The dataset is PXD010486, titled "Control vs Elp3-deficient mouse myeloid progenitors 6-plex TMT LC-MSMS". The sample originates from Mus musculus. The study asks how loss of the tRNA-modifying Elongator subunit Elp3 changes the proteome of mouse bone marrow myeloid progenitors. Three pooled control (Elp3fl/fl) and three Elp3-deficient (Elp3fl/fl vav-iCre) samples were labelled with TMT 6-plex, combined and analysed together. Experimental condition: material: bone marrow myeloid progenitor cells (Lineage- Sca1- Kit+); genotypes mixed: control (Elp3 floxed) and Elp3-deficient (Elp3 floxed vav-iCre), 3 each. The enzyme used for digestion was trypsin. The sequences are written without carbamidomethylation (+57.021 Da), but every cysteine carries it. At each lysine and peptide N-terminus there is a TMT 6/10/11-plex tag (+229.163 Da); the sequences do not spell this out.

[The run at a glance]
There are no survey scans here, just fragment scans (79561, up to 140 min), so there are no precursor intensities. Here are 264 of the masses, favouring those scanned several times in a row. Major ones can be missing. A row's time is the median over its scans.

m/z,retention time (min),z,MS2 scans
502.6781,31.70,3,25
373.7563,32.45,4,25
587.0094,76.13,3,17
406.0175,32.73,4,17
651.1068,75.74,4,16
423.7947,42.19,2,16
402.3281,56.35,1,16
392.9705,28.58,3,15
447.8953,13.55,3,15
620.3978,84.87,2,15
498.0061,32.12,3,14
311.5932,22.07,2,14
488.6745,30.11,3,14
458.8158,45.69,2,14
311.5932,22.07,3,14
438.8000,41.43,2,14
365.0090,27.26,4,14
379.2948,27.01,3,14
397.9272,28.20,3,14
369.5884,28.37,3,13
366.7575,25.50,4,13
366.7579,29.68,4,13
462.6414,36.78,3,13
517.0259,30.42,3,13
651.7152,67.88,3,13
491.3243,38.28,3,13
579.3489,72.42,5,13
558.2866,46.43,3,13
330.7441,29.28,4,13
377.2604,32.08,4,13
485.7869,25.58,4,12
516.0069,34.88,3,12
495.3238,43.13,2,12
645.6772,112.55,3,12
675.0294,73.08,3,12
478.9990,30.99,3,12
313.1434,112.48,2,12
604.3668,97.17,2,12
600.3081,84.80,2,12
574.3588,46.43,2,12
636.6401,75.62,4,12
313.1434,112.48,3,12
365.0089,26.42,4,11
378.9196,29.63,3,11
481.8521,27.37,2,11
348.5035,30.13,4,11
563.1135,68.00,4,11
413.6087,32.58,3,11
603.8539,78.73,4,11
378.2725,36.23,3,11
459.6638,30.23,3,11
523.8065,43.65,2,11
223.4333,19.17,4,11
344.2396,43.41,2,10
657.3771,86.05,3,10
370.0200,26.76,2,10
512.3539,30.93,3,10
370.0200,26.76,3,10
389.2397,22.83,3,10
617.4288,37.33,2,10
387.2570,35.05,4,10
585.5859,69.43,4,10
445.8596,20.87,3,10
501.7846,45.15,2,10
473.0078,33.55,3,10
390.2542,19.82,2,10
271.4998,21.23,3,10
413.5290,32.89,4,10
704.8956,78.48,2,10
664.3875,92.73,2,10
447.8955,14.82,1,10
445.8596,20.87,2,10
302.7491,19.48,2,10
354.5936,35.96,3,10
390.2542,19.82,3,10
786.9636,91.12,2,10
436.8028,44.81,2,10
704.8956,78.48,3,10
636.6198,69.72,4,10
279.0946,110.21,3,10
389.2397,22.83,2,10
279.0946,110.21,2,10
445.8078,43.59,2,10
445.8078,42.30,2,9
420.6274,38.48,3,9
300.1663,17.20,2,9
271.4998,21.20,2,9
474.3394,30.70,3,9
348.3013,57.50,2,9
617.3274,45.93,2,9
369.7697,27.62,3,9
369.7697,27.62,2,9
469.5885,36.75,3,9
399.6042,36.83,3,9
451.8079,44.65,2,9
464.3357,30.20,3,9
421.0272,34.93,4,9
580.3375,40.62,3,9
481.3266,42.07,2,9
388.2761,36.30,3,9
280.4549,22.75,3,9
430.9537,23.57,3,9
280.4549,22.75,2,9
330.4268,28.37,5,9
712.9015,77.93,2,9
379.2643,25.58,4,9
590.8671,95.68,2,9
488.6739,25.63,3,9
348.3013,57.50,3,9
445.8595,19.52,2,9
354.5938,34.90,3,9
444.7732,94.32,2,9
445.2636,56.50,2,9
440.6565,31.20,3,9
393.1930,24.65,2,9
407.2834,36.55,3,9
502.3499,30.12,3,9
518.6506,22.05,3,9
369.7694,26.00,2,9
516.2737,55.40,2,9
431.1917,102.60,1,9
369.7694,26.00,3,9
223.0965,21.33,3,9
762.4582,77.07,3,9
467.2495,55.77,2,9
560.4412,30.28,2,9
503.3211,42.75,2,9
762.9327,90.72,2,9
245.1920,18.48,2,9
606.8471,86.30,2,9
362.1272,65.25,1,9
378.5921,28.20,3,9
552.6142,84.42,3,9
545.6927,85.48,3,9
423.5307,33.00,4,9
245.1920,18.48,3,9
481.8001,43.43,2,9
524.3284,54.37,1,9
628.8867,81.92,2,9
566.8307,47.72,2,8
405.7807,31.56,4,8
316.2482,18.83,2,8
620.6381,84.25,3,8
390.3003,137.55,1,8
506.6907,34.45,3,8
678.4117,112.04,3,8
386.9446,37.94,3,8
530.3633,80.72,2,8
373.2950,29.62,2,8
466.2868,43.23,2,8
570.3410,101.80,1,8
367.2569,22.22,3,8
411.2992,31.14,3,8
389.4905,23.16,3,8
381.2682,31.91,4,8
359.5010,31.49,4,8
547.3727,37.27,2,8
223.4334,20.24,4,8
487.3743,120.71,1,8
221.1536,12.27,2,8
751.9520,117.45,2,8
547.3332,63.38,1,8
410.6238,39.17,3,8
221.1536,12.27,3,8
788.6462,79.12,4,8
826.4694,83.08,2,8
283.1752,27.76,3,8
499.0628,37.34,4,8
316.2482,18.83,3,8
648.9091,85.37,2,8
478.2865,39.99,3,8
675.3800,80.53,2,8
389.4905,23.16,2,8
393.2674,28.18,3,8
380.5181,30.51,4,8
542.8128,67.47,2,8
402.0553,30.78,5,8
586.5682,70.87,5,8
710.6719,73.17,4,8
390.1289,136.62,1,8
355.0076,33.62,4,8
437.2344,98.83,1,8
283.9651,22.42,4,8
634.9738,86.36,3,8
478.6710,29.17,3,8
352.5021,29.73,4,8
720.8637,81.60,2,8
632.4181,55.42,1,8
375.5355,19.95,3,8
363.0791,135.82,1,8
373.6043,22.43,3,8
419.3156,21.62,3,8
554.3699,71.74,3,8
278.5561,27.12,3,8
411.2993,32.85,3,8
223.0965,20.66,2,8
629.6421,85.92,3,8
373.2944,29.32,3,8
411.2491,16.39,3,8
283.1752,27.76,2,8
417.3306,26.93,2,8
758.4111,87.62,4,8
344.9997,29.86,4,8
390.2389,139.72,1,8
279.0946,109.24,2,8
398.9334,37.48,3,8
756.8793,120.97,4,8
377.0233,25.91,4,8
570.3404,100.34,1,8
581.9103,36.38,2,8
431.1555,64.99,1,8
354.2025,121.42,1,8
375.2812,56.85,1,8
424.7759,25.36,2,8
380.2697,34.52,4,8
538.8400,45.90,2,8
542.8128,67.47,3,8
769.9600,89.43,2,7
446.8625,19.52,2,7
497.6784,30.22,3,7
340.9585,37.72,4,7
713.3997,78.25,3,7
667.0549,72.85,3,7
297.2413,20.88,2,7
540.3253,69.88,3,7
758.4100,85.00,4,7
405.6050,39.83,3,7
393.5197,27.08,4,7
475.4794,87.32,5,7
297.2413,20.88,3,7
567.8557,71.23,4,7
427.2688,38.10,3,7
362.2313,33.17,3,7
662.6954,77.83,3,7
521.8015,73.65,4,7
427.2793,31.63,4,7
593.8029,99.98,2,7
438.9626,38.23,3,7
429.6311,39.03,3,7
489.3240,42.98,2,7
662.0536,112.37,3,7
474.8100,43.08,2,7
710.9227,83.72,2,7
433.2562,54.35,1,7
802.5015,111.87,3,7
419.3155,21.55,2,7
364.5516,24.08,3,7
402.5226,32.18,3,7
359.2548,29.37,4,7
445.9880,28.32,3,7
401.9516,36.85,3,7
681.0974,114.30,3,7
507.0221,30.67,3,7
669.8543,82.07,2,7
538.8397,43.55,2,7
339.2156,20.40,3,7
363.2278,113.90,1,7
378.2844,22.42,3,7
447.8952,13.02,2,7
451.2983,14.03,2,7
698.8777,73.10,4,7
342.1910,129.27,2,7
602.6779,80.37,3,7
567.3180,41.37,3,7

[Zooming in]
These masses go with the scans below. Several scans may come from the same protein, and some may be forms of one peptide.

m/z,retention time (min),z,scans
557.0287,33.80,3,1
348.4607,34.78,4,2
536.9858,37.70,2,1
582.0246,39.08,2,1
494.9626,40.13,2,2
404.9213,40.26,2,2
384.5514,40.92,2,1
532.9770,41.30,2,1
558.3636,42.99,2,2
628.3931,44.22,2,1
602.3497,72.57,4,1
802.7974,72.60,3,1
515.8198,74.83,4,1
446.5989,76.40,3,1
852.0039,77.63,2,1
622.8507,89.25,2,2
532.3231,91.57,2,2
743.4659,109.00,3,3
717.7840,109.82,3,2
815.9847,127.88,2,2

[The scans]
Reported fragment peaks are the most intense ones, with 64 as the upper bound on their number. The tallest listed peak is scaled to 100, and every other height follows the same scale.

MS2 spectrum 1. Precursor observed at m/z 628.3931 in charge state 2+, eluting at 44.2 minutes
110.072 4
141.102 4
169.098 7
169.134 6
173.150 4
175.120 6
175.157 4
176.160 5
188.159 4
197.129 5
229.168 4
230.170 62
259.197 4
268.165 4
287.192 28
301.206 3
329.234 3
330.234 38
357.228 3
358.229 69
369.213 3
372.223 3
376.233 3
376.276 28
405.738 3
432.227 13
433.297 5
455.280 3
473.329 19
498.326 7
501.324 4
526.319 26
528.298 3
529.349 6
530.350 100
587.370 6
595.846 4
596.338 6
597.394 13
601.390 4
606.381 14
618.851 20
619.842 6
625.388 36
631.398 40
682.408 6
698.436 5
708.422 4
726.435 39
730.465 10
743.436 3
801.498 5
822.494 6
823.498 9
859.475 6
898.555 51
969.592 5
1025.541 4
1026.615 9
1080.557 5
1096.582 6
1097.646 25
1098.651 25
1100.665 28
Suggested sequence: GAPAVTPGK - almost certain, 99%
From: Treacle protein (Tcof1, O08784)
Explained peaks:
mz,ion
530.350,y3
358.229,b2
230.170,whole tag
898.555,y7
631.398,y4
726.435,b6
330.234,a2
625.388,b5
287.192,b1
376.276,y1
526.319,b4
597.394,a5
730.465,y5
498.326,a4
169.098,internal AP
698.436,a6
801.498,y6
969.592,y8
433.297,y2
259.197,a1
268.165,internal PAV
708.422,b6-H2O
141.102,internal AP-CO
369.213,internal PAVT
357.228,y5-NH3^2
455.280,b3

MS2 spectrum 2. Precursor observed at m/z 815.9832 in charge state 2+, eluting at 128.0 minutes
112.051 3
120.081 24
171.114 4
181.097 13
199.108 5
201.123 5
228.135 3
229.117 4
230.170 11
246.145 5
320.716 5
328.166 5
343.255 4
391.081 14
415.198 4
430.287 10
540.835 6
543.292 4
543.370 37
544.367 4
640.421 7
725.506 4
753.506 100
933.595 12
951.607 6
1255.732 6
Suggested sequence: ISLPLPTFSSLNL - almost certain, 99%
From: Vimentin (Vim, P20152)
Explained peaks:
mz,ion
753.506,b5
543.370,b3
120.081,Imm-F
181.097,internal PT-H2O
933.595,b7-H2O
230.170,whole tag
430.287,b2
640.421,b4
951.607,b7
199.108,internal PT
201.123,internal SL
246.145,y2
171.114,internal PT-CO
343.255,b1
229.117,y2-NH3
228.135,y2-H2O

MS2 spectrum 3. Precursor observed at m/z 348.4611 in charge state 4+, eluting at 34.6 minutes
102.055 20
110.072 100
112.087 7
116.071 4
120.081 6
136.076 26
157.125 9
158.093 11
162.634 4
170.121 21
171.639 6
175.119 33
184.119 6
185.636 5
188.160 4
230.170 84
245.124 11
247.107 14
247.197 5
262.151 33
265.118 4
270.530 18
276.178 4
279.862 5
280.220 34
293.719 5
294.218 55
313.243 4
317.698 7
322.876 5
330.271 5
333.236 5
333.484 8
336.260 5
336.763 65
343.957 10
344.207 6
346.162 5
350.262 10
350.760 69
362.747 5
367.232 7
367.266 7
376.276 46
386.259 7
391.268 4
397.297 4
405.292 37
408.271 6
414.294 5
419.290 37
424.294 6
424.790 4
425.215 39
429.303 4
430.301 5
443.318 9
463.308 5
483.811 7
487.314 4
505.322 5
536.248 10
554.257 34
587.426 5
Suggested sequence: KLHEYSR - almost certain, 99%
From: NADH dehydrogenase [ubiquinone] 1 alpha subcomplex subunit 10, mitochondrial (Ndufa10, Q99LC3)
Explained peaks:
mz,ion
110.072,Imm-H
230.170,whole tag
350.760,b2^2
294.218,b1^2
425.215,y3
419.290,b3^2
554.257,y4
175.119,y1
262.151,y2
136.076,Imm-Y
102.055,Imm-E
245.124,y2-NH3
158.093,y1-NH3
343.957,p-H2O^4
536.248,y4-H2O
483.811,b4^2
112.087,Imm-R-NH3
344.207,p-NH3^4
279.862,b3^3
587.426,b1
322.876,b4^3
346.162,y5^2

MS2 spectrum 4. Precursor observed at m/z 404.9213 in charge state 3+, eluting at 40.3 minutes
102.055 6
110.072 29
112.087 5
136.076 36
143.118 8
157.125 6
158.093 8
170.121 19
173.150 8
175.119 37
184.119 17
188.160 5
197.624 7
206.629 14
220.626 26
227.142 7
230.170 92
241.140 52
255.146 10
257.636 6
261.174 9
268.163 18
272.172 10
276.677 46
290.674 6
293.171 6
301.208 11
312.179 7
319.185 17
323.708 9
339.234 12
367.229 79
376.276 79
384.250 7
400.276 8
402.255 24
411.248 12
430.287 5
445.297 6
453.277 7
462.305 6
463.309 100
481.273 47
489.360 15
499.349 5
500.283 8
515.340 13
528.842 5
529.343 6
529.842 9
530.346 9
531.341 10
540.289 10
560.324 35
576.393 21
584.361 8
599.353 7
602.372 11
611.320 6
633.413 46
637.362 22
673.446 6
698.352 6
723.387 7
Suggested sequence: HNVGLSK - almost certain, 99%
From: Heterogeneous nuclear ribonucleoprotein D0 (Hnrnpd, Q60668)
Explained peaks:
mz,ion
463.309,y2
230.170,whole tag
376.276,y1
367.229,b1
241.140,b2^2
481.273,b2
633.413,y4
110.072,Imm-H
637.362,b4
576.393,y3
319.185,b4^2
184.119,b1^2
339.234,a1
453.277,a2
290.674,b3^2
445.297,y2-H2O

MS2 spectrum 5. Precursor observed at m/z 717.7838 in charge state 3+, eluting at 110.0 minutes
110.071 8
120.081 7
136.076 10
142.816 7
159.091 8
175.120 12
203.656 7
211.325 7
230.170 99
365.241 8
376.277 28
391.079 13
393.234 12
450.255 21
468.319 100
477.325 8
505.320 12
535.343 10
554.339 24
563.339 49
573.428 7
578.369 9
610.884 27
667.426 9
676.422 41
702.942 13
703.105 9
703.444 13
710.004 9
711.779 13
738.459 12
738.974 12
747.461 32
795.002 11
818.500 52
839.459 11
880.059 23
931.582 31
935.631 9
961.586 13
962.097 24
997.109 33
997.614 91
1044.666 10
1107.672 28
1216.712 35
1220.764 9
Suggested sequence: YGLLAAILGDKTTK - almost certain, 99%
From: NADH dehydrogenase [ubiquinone] 1 alpha subcomplex subunit 10, mitochondrial (Ndufa10, Q99LC3)
Explained peaks:
mz,ion
468.319,y4^2
230.170,whole tag
818.500,b6
563.339,b3
676.422,b4
1216.712,b10
747.461,b5
931.582,b7
376.277,y1
1107.672,y6
610.884,y7^2
554.339,y6^2
880.059,y13^2
450.255,b2
703.444,y9^2+i
702.942,y9^2
711.779,p-H2O^3
393.234,b1
738.459,y10^2
795.002,y11^2
136.076,Imm-Y
1044.666,b8
535.343,a3
578.369,y3
1220.764,y7
667.426,y8^2
935.631,y4
477.325,y2
365.241,a1

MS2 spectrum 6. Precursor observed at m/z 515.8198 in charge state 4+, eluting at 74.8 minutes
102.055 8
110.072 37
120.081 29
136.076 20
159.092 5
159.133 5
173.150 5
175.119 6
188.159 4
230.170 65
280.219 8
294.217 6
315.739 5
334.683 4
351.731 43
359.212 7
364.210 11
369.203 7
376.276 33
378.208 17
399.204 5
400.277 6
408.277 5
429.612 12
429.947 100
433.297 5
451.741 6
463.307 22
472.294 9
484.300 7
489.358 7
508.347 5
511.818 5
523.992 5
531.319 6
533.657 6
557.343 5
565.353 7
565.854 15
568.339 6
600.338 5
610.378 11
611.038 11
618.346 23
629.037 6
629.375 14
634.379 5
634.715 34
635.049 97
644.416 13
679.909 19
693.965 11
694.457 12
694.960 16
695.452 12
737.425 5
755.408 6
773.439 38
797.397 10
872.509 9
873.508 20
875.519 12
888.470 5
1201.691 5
Suggested sequence: KDLKDYFSK - almost certain, 99%
From: Heterogeneous nuclear ribonucleoprotein D0 (Hnrnpd, Q60668)
Explained peaks:
mz,ion
429.947,b5^3
230.170,whole tag
351.731,b2^2
773.439,y4
376.276,y1
120.081,Imm-F
463.307,y2
136.076,Imm-Y
679.909,y7^2
644.416,b5^2
610.378,y3
484.300,b6^3
294.217,b1^2
408.277,b3^2
737.425,y8^2
888.470,y5

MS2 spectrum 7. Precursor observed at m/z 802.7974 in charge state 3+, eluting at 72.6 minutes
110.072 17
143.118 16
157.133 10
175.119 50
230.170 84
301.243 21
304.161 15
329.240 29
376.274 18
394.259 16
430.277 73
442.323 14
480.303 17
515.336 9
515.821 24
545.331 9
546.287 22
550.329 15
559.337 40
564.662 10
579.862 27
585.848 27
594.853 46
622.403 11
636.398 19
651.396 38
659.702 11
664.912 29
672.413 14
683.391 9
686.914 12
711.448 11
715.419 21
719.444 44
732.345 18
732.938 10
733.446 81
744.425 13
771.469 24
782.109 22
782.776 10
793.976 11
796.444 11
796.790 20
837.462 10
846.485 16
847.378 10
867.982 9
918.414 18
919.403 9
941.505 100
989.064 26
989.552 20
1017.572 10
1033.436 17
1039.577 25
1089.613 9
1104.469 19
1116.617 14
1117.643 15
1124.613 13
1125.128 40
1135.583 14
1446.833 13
Suggested sequence: VLTEKELGHPEIGDAIAR - almost certain, 99%
From: Farnesyl pyrophosphate synthase (Fdps, Q920E5)
Explained peaks:
mz,ion
941.505,y9
230.170,whole tag
733.446,b9^2
430.277,y4
175.119,y1
329.240,b1
664.912,b8^2
579.862,b6^2
989.064,b14^2
1039.577,y17^2
301.243,a1
715.419,y7
796.790,p-H2O^3
636.398,b7^2
110.072,Imm-H
846.485,b11^2
1135.583,y11
1116.617,b17^2
442.323,b2
672.413,b4
515.336,b5^2
867.982,y14^2

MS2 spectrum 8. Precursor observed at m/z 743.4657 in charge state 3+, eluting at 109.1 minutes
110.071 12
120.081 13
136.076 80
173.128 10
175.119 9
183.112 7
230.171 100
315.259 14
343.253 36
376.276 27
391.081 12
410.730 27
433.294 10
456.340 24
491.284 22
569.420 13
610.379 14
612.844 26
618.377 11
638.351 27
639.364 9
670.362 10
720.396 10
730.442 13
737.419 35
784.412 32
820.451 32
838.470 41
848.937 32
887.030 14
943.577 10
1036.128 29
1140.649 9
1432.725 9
Suggested sequence: ILLAELEQ[+0.9840]LKGQGK - highly likely, 90%
From: Vimentin (Vim, P20152)
Explained peaks:
mz,ion
230.171,whole tag
343.253,b1
376.276,y1
456.340,b2
887.030,y12^2
315.259,a1
730.442,y9^2
569.420,b3
618.377,y4
433.294,y2
943.577,y13^2
1140.649,b8

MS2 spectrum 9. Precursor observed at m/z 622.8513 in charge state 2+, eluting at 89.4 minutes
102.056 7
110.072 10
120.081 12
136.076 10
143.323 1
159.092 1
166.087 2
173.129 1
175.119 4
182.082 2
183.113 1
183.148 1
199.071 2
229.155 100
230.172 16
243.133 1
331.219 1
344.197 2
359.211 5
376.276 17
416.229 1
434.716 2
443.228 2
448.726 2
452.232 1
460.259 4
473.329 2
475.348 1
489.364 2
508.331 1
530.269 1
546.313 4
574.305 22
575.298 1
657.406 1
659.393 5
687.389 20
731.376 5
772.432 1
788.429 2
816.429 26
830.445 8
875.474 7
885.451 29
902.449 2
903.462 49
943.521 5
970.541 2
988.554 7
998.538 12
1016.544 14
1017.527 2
Suggested sequence: ETNLESLPL - almost certain, 99%
From: Vimentin (Vim, P20152)
Explained peaks:
mz,ion
229.155,y2
903.462,b6
885.451,b6-H2O
816.429,b5
574.305,b3
687.389,b4
230.172,whole tag
1016.544,b7
998.538,b7-H2O
102.056,Imm-E
988.554,a7
659.393,a4
359.211,b1
460.259,b2
546.313,a3
331.219,a1
243.133,internal LE

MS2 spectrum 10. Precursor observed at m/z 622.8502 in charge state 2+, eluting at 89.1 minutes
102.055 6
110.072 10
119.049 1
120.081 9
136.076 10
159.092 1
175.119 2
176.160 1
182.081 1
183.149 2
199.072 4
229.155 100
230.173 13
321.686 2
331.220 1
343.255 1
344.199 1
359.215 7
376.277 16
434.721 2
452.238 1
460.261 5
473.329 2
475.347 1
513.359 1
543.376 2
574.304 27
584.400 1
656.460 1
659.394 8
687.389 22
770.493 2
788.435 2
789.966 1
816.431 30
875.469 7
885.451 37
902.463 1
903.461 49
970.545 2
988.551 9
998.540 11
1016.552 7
Same precursor as scan 9 and at about the same time. Shared peaks include scan 9's b1, b2, b3, b4, b5, b6, b7 and y2.
Suggested sequence: ETNLESLPL - almost certain, 99%
From: Vimentin (Vim, P20152)
Explained peaks:
mz,ion
229.155,y2
903.461,b6
885.451,b6-H2O
816.431,b5
574.304,b3
687.389,b4
998.540,b7-H2O
988.551,a7
659.394,a4
1016.552,b7
875.469,a6
359.215,b1
102.055,Imm-E
460.261,b2
788.435,a5
331.220,a1

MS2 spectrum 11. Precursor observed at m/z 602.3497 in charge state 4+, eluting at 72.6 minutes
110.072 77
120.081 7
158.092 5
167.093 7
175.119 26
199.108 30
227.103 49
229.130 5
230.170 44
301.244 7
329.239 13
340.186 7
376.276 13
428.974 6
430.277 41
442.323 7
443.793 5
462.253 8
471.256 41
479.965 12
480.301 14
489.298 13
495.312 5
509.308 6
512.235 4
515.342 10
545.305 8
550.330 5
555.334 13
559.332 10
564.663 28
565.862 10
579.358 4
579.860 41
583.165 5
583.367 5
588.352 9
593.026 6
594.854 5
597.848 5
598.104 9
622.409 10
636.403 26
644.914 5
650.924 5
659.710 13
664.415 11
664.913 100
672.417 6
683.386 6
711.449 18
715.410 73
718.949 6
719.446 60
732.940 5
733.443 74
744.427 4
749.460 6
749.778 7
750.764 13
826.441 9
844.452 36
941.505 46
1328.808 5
Same neutral mass as scan 7, in a different charge state and at about the same time. The peaks in common include scan 7's b6^2, b7^2, b8^2, b9^2, y1, y4, y7 and y9.
Suggested sequence: VLTEKELGHPEIGDAIAR - almost certain, 99%
From: Farnesyl pyrophosphate synthase (Fdps, Q920E5)
Explained peaks:
mz,ion
664.913,b8^2
110.072,Imm-H
733.443,b9^2
715.410,y7
227.103,internal PE
941.505,y9
230.170,whole tag
471.256,y9^2
579.860,b6^2
430.277,y4
844.452,y8
199.108,internal PE-CO
564.663,b11^3
636.403,b7^2
175.119,y1
329.239,b1
489.298,b9^3
659.710,b14^3
515.342,b5^2
588.352,internal TEK
598.104,p-H2O^4+i
826.441,y8-H2O
545.305,y5
462.253,y9-H2O^2
301.244,a1
340.186,internal PEI
442.323,b2
683.386,b15^3
672.417,b4
1328.808,b8
597.848,p-H2O^4
229.130,y2-NH3
158.092,y1-NH3
512.235,internal PEIGD

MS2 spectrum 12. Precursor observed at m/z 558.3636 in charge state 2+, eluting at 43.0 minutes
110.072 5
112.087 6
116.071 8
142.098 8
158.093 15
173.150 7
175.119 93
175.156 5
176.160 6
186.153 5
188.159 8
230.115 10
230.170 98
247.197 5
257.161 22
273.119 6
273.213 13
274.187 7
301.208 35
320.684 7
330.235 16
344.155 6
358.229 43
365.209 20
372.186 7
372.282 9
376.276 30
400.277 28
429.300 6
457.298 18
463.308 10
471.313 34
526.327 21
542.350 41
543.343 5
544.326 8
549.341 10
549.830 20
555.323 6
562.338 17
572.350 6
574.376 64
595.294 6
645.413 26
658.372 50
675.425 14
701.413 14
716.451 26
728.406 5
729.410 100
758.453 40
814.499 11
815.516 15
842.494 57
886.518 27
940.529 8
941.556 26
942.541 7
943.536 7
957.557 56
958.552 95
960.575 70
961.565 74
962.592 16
Suggested sequence: AVAAPTK - highly likely, 95%
From: Treacle protein (Tcof1, O08784)
Explained peaks:
mz,ion
230.170,whole tag
574.376,y3
542.350,b4
301.208,b1
471.313,b3
376.276,y1
400.277,b2
645.413,y4
716.451,y5
815.516,y6
273.213,a1
372.282,a2
Probably co-isolated: QVSNAIVR, charge 2, m/z 558.34; its peaks: y1 175.119, y2 274.187, b2 457.298, b3 544.326, y5 572.350, b4 658.372, b5 729.410, y7 758.453, b6 842.494, b7 941.556

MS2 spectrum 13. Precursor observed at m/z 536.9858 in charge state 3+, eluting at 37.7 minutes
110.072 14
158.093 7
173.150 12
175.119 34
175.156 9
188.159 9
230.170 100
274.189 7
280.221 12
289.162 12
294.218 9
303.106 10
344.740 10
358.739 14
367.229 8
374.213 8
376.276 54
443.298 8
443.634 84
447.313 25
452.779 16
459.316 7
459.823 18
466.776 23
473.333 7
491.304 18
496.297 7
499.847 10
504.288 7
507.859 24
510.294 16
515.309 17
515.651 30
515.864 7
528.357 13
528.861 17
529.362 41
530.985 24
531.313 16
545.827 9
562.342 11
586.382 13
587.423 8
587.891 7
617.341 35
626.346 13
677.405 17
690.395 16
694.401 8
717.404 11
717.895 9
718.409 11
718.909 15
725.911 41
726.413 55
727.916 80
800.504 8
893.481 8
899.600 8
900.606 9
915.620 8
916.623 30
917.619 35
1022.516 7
Suggested sequence: KESESVDK - almost certain, 99%
From: Heterogeneous nuclear ribonucleoprotein D0 (Hnrnpd, Q60668)
Explained peaks:
mz,ion
230.170,whole tag
376.276,y1
617.341,b7^2
530.985,p-H2O^3
466.776,b4^2
491.304,y2
677.405,y4
510.294,b5^2
531.313,p-NH3^3
358.739,b2^2
294.218,b1^2
893.481,y6
587.423,b1
1022.516,y7

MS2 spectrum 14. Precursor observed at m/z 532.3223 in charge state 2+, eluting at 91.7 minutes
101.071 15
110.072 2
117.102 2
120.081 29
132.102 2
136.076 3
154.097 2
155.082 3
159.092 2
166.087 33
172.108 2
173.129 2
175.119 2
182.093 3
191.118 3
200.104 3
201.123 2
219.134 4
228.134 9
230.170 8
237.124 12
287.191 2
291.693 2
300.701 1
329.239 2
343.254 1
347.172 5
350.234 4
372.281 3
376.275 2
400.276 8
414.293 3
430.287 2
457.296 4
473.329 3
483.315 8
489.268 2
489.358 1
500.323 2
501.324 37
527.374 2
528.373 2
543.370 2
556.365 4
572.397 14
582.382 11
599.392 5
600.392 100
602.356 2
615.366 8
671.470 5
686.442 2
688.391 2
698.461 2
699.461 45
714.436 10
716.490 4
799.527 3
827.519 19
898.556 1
Suggested sequence: GLTVVQAF - almost certain, 99%
From: Farnesyl pyrophosphate synthase (Fdps, Q920E5)
Explained peaks:
mz,ion
600.392,b4
699.461,b5
501.324,b3
166.087,y1
120.081,Imm-F
827.519,b6
101.071,Imm-Q
572.397,a4
237.124,y2
582.382,b4-H2O
228.134,internal VQ
230.170,whole tag
483.315,b3-H2O
400.276,b2
347.172,y3-H2O
671.470,a5
473.329,a3
799.527,a6
200.104,internal QA
372.281,a2
172.108,internal QA-CO
173.129,internal TV-CO
287.191,b1
201.123,internal TV
898.556,b7

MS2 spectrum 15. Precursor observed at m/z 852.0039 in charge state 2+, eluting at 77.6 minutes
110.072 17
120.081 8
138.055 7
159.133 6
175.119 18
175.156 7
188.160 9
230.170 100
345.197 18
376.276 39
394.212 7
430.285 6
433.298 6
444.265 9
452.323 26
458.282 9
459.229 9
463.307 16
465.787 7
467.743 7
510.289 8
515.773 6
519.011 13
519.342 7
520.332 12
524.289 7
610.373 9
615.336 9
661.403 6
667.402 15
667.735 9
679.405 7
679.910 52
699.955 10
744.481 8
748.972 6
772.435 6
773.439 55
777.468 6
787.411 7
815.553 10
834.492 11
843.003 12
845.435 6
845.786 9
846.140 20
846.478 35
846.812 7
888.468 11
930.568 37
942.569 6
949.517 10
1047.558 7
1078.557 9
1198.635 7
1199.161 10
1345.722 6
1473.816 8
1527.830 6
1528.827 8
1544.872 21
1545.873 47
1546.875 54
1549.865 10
Compared with scan 6, this peptide measures about 357.26 Da lighter. Recurring here: scan 6's y1, y2, y3, y4, y5 and y7^2. Shifted by that mass, divided by the ion's charge: scan 6's b5^2 to 465.787 (b4^2 here).
Suggested sequence: DLKDYFSK - almost certain, 99%
From: Heterogeneous nuclear ribonucleoprotein D0 (Hnrnpd, Q60668)
Explained peaks:
mz,ion
230.170,whole tag
773.439,y4
679.910,y7^2
376.276,y1
930.568,b4
345.197,b1
463.307,y2
843.003,p-H2O^2
888.468,y5
458.282,b2
610.373,y3
120.081,Imm-F
465.787,b4^2
430.285,a2

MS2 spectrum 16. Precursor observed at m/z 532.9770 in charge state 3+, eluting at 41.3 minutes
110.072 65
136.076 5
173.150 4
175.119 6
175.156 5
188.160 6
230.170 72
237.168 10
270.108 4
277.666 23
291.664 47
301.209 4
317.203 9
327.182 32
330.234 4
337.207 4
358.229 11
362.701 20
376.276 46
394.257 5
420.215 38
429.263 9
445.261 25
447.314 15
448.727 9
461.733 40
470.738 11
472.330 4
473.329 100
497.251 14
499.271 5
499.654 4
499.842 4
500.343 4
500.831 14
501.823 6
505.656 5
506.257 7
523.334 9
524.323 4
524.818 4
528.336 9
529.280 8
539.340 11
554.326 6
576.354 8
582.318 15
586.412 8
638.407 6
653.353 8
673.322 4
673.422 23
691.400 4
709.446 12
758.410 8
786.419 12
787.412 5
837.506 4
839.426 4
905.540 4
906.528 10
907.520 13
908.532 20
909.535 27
Suggested sequence: SQHAADTALPK - almost certain, 99%
From: Treacle protein (Tcof1, O08784)
Explained peaks:
mz,ion
473.329,y2
230.170,whole tag
110.072,Imm-H
291.664,b3^2
376.276,y1
461.733,b7-H2O^2
420.215,b6^2
327.182,b4^2
445.261,b2
362.701,b5^2
582.318,b3
497.251,b8-H2O^2
470.738,b7^2
237.168,y2^2
317.203,b1
586.412,y3
653.353,b4
506.257,b8^2
554.326,a3
839.426,b6

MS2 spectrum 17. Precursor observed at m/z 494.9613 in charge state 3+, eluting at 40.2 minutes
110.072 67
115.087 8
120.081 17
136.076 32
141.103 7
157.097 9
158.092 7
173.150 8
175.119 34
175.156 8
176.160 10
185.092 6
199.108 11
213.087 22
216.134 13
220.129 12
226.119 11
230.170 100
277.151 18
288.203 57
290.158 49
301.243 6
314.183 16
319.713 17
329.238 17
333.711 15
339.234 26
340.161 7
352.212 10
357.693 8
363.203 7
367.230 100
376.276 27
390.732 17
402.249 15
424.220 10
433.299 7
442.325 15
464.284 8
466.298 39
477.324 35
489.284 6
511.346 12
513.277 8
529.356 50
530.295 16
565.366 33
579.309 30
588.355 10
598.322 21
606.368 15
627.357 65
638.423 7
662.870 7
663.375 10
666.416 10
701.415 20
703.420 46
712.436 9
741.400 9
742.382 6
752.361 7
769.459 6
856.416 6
Suggested sequence: VISHNPETK - almost certain, 99%
From: Large ribosomal subunit protein uL2 (Rpl8, P62918)
Explained peaks:
mz,ion
230.170,whole tag
110.072,Imm-H
529.356,b3
703.420,y4
477.324,y2
376.276,y1
390.732,b5^2
329.238,b1
442.325,b2
606.368,y3
333.711,b4^2
511.346,b3-H2O
666.416,b4
352.212,y4^2
588.355,y3-H2O
638.423,a4
489.284,p-NH3^3
301.243,a1

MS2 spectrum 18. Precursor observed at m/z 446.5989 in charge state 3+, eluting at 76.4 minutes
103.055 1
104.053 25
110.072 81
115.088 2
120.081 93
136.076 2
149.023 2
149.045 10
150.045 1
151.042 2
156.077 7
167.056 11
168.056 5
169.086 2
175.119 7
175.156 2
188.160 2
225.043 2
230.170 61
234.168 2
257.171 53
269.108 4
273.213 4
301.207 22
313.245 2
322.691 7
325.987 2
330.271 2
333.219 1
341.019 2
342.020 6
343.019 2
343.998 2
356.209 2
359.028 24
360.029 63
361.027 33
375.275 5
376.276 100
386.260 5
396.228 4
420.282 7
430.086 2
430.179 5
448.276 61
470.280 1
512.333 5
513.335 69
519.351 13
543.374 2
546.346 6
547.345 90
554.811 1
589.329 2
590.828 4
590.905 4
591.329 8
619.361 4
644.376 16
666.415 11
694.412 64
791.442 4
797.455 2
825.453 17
Suggested sequence: AFVFMHK - almost certain, 99%
From: Pre-mRNA-splicing factor SYF1 (Xab2, Q9DCD2)
Explained peaks:
mz,ion
376.276,y1
120.081,Imm-F
547.345,b3
110.072,Imm-H
513.335,y2
694.412,b4
448.276,b2
230.170,whole tag
257.171,y2^2
104.053,Imm-M
301.207,b1
825.453,b5
644.376,y3
519.351,a3
666.415,a4
420.282,a2
322.691,y3^2
273.213,a1
269.108,internal MH
791.442,y4
396.228,y4^2
797.455,a5

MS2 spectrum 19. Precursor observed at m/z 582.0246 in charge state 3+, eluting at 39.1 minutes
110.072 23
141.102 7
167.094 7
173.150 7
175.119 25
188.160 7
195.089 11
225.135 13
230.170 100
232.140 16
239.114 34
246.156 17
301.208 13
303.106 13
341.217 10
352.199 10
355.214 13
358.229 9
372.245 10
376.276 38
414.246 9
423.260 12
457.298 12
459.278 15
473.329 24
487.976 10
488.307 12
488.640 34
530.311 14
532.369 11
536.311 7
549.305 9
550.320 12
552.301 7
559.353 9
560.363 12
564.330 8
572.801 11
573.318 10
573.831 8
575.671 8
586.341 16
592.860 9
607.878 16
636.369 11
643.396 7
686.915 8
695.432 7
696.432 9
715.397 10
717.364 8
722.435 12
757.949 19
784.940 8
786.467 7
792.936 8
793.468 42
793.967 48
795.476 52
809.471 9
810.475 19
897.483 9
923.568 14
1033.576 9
Suggested sequence: AASAPAKESPK - almost certain, 99%
From: Treacle protein (Tcof1, O08784)
Explained peaks:
mz,ion
230.170,whole tag
376.276,y1
473.329,y2
607.878,y7^2
459.278,b3
530.311,b4
301.208,b1
722.435,y10^2
560.363,y3
636.369,b9^2
372.245,b2
559.353,y6^2
592.860,b8^2
686.915,y9^2
643.396,y8^2

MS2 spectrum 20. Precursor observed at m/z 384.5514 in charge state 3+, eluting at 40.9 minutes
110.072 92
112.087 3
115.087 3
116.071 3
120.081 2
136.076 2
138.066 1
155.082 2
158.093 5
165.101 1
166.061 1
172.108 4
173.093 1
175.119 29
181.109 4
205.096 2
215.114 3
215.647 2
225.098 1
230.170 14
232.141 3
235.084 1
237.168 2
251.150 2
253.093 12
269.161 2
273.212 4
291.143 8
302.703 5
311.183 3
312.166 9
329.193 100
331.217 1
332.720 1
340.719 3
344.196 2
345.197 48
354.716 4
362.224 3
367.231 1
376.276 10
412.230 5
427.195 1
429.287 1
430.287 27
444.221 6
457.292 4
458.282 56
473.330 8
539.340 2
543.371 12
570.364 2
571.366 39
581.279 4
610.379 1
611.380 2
Suggested sequence: DIIHDPGR - almost certain, 99%
From: Large ribosomal subunit protein uL2 (Rpl8, P62918)
Explained peaks:
mz,ion
329.193,y3
110.072,Imm-H
458.282,b2
345.197,b1
571.366,b3
175.119,y1
430.287,a2
230.170,whole tag
543.371,a3
253.093,internal HD
312.166,y3-NH3
291.143,y5^2
444.221,y4
412.230,b5^2
158.093,y1-NH3
581.279,y5
354.716,b4^2
311.183,y3-H2O
232.141,y2
112.087,Imm-R-NH3
215.114,y2-NH3
155.082,internal PG
251.150,internal IH
165.101,y3^2
427.195,y4-NH3
225.098,internal HD-CO

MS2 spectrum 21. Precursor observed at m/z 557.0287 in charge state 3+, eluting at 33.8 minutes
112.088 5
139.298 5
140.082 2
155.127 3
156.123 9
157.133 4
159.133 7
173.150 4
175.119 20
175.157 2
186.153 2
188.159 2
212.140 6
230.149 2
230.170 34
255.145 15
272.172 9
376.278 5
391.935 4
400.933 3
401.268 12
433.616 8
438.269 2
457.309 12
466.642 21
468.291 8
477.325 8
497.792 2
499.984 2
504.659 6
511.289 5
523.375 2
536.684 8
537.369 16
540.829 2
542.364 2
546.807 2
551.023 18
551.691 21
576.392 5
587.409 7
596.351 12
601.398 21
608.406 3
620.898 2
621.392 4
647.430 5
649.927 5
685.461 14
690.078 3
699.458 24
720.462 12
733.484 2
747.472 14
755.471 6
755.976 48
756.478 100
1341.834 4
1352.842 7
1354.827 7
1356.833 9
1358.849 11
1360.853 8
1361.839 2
Suggested sequence: KKEQPVPR - highly likely, 95%
From: Treacle protein (Tcof1, O08784)
Explained peaks:
mz,ion
230.170,whole tag
699.458,b6^2
601.398,b4^2
175.119,y1
551.023,p-H2O^3
537.369,b3^2
255.145,y2-NH3
596.351,y5
272.172,y2
468.291,y4
649.927,b5^2
112.088,Imm-R-NH3

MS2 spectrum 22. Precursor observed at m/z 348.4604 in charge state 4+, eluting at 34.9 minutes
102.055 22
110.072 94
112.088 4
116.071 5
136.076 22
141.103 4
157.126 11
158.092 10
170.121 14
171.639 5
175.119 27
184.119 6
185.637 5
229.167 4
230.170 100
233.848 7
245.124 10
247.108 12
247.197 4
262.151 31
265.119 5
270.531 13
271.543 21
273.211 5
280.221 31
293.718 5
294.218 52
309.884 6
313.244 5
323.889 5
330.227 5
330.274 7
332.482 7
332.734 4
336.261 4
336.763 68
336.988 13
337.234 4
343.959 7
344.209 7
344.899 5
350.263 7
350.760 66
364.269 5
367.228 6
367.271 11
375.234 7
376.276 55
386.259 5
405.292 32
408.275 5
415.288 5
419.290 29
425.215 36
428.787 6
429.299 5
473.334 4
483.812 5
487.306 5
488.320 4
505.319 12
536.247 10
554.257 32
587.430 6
Same precursor as scan 3 and at about the same time. Shared peaks include scan 3's b1^2, b2^2, b3^2, b4^2, y1, y2, y3 and y4.
Suggested sequence: KLHEYSR - almost certain, 99%
From: NADH dehydrogenase [ubiquinone] 1 alpha subcomplex subunit 10, mitochondrial (Ndufa10, Q99LC3)
Explained peaks:
mz,ion
230.170,whole tag
110.072,Imm-H
350.760,b2^2
294.218,b1^2
425.215,y3
554.257,y4
262.151,y2
419.290,b3^2
175.119,y1
136.076,Imm-Y
102.055,Imm-E
245.124,y2-NH3
536.247,y4-H2O
158.092,y1-NH3
343.959,p-H2O^4
344.209,p-H2O^4+i
587.430,b1
483.812,b4^2
112.088,Imm-R-NH3

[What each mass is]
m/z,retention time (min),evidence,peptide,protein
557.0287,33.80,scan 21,KKEQPVPR,Tcof1
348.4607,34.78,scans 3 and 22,KLHEYSR,Ndufa10
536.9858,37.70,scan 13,KESESVDK,Hnrnpd
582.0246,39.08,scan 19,AASAPAKESPK,Tcof1
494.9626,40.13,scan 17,VISHNPETK,Rpl8
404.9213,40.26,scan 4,HNVGLSK,Hnrnpd
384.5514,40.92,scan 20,DIIHDPGR,Rpl8
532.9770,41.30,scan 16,SQHAADTALPK,Tcof1
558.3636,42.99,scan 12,AVAAPTK,Tcof1
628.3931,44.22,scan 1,GAPAVTPGK,Tcof1
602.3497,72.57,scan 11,VLTEKELGHPEIGDAIAR,Fdps
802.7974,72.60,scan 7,VLTEKELGHPEIGDAIAR,Fdps
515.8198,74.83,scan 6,KDLKDYFSK,Hnrnpd
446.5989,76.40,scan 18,AFVFMHK,Xab2
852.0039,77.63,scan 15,DLKDYFSK,Hnrnpd
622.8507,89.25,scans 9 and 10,ETNLESLPL,Vim
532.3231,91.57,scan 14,GLTVVQAF,Fdps
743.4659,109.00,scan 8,ILLAELEQ[+0.9840]LKGQGK,Vim
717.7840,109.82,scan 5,YGLLAAILGDKTTK,Ndufa10
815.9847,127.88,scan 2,ISLPLPTFSSLNL,Vim

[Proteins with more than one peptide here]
- Scans 1, 12, 16, 19 and 21: 5 peptides of Treacle protein (Tcof1, O08784). These scans cover residues 390-398, 708-714, 786-796, 1093-1103 and 1204-1211 of its 1320 residues.
- Scans 2, 8, 9 and 10: 3 peptides of Vimentin (Vim, P20152). These scans cover residues 130-143, 411-423 and 425-433 of its 466 residues.
- Scans 3, 5 and 22: 2 peptides of NADH dehydrogenase [ubiquinone] 1 alpha subcomplex subunit 10, mitochondrial (Ndufa10, Q99LC3). These scans cover residues 38-58 of its 355 residues.
- Scans 4, 6, 13 and 15: 4 peptides of Heterogeneous nuclear ribonucleoprotein D0 (Hnrnpd, Q60668). These scans cover residues 111-119, 146-153 and 245-251 of its 355 residues.
- Scans 7, 11 and 14: 2 peptides of Farnesyl pyrophosphate synthase (Fdps, Q920E5). These scans cover residues 27-44 and 61-68 of its 353 residues.
- Scans 17 and 20: 2 peptides of Large ribosomal subunit protein uL2 (Rpl8, P62918). These scans cover residues 47-54 and 136-144 of its 257 residues.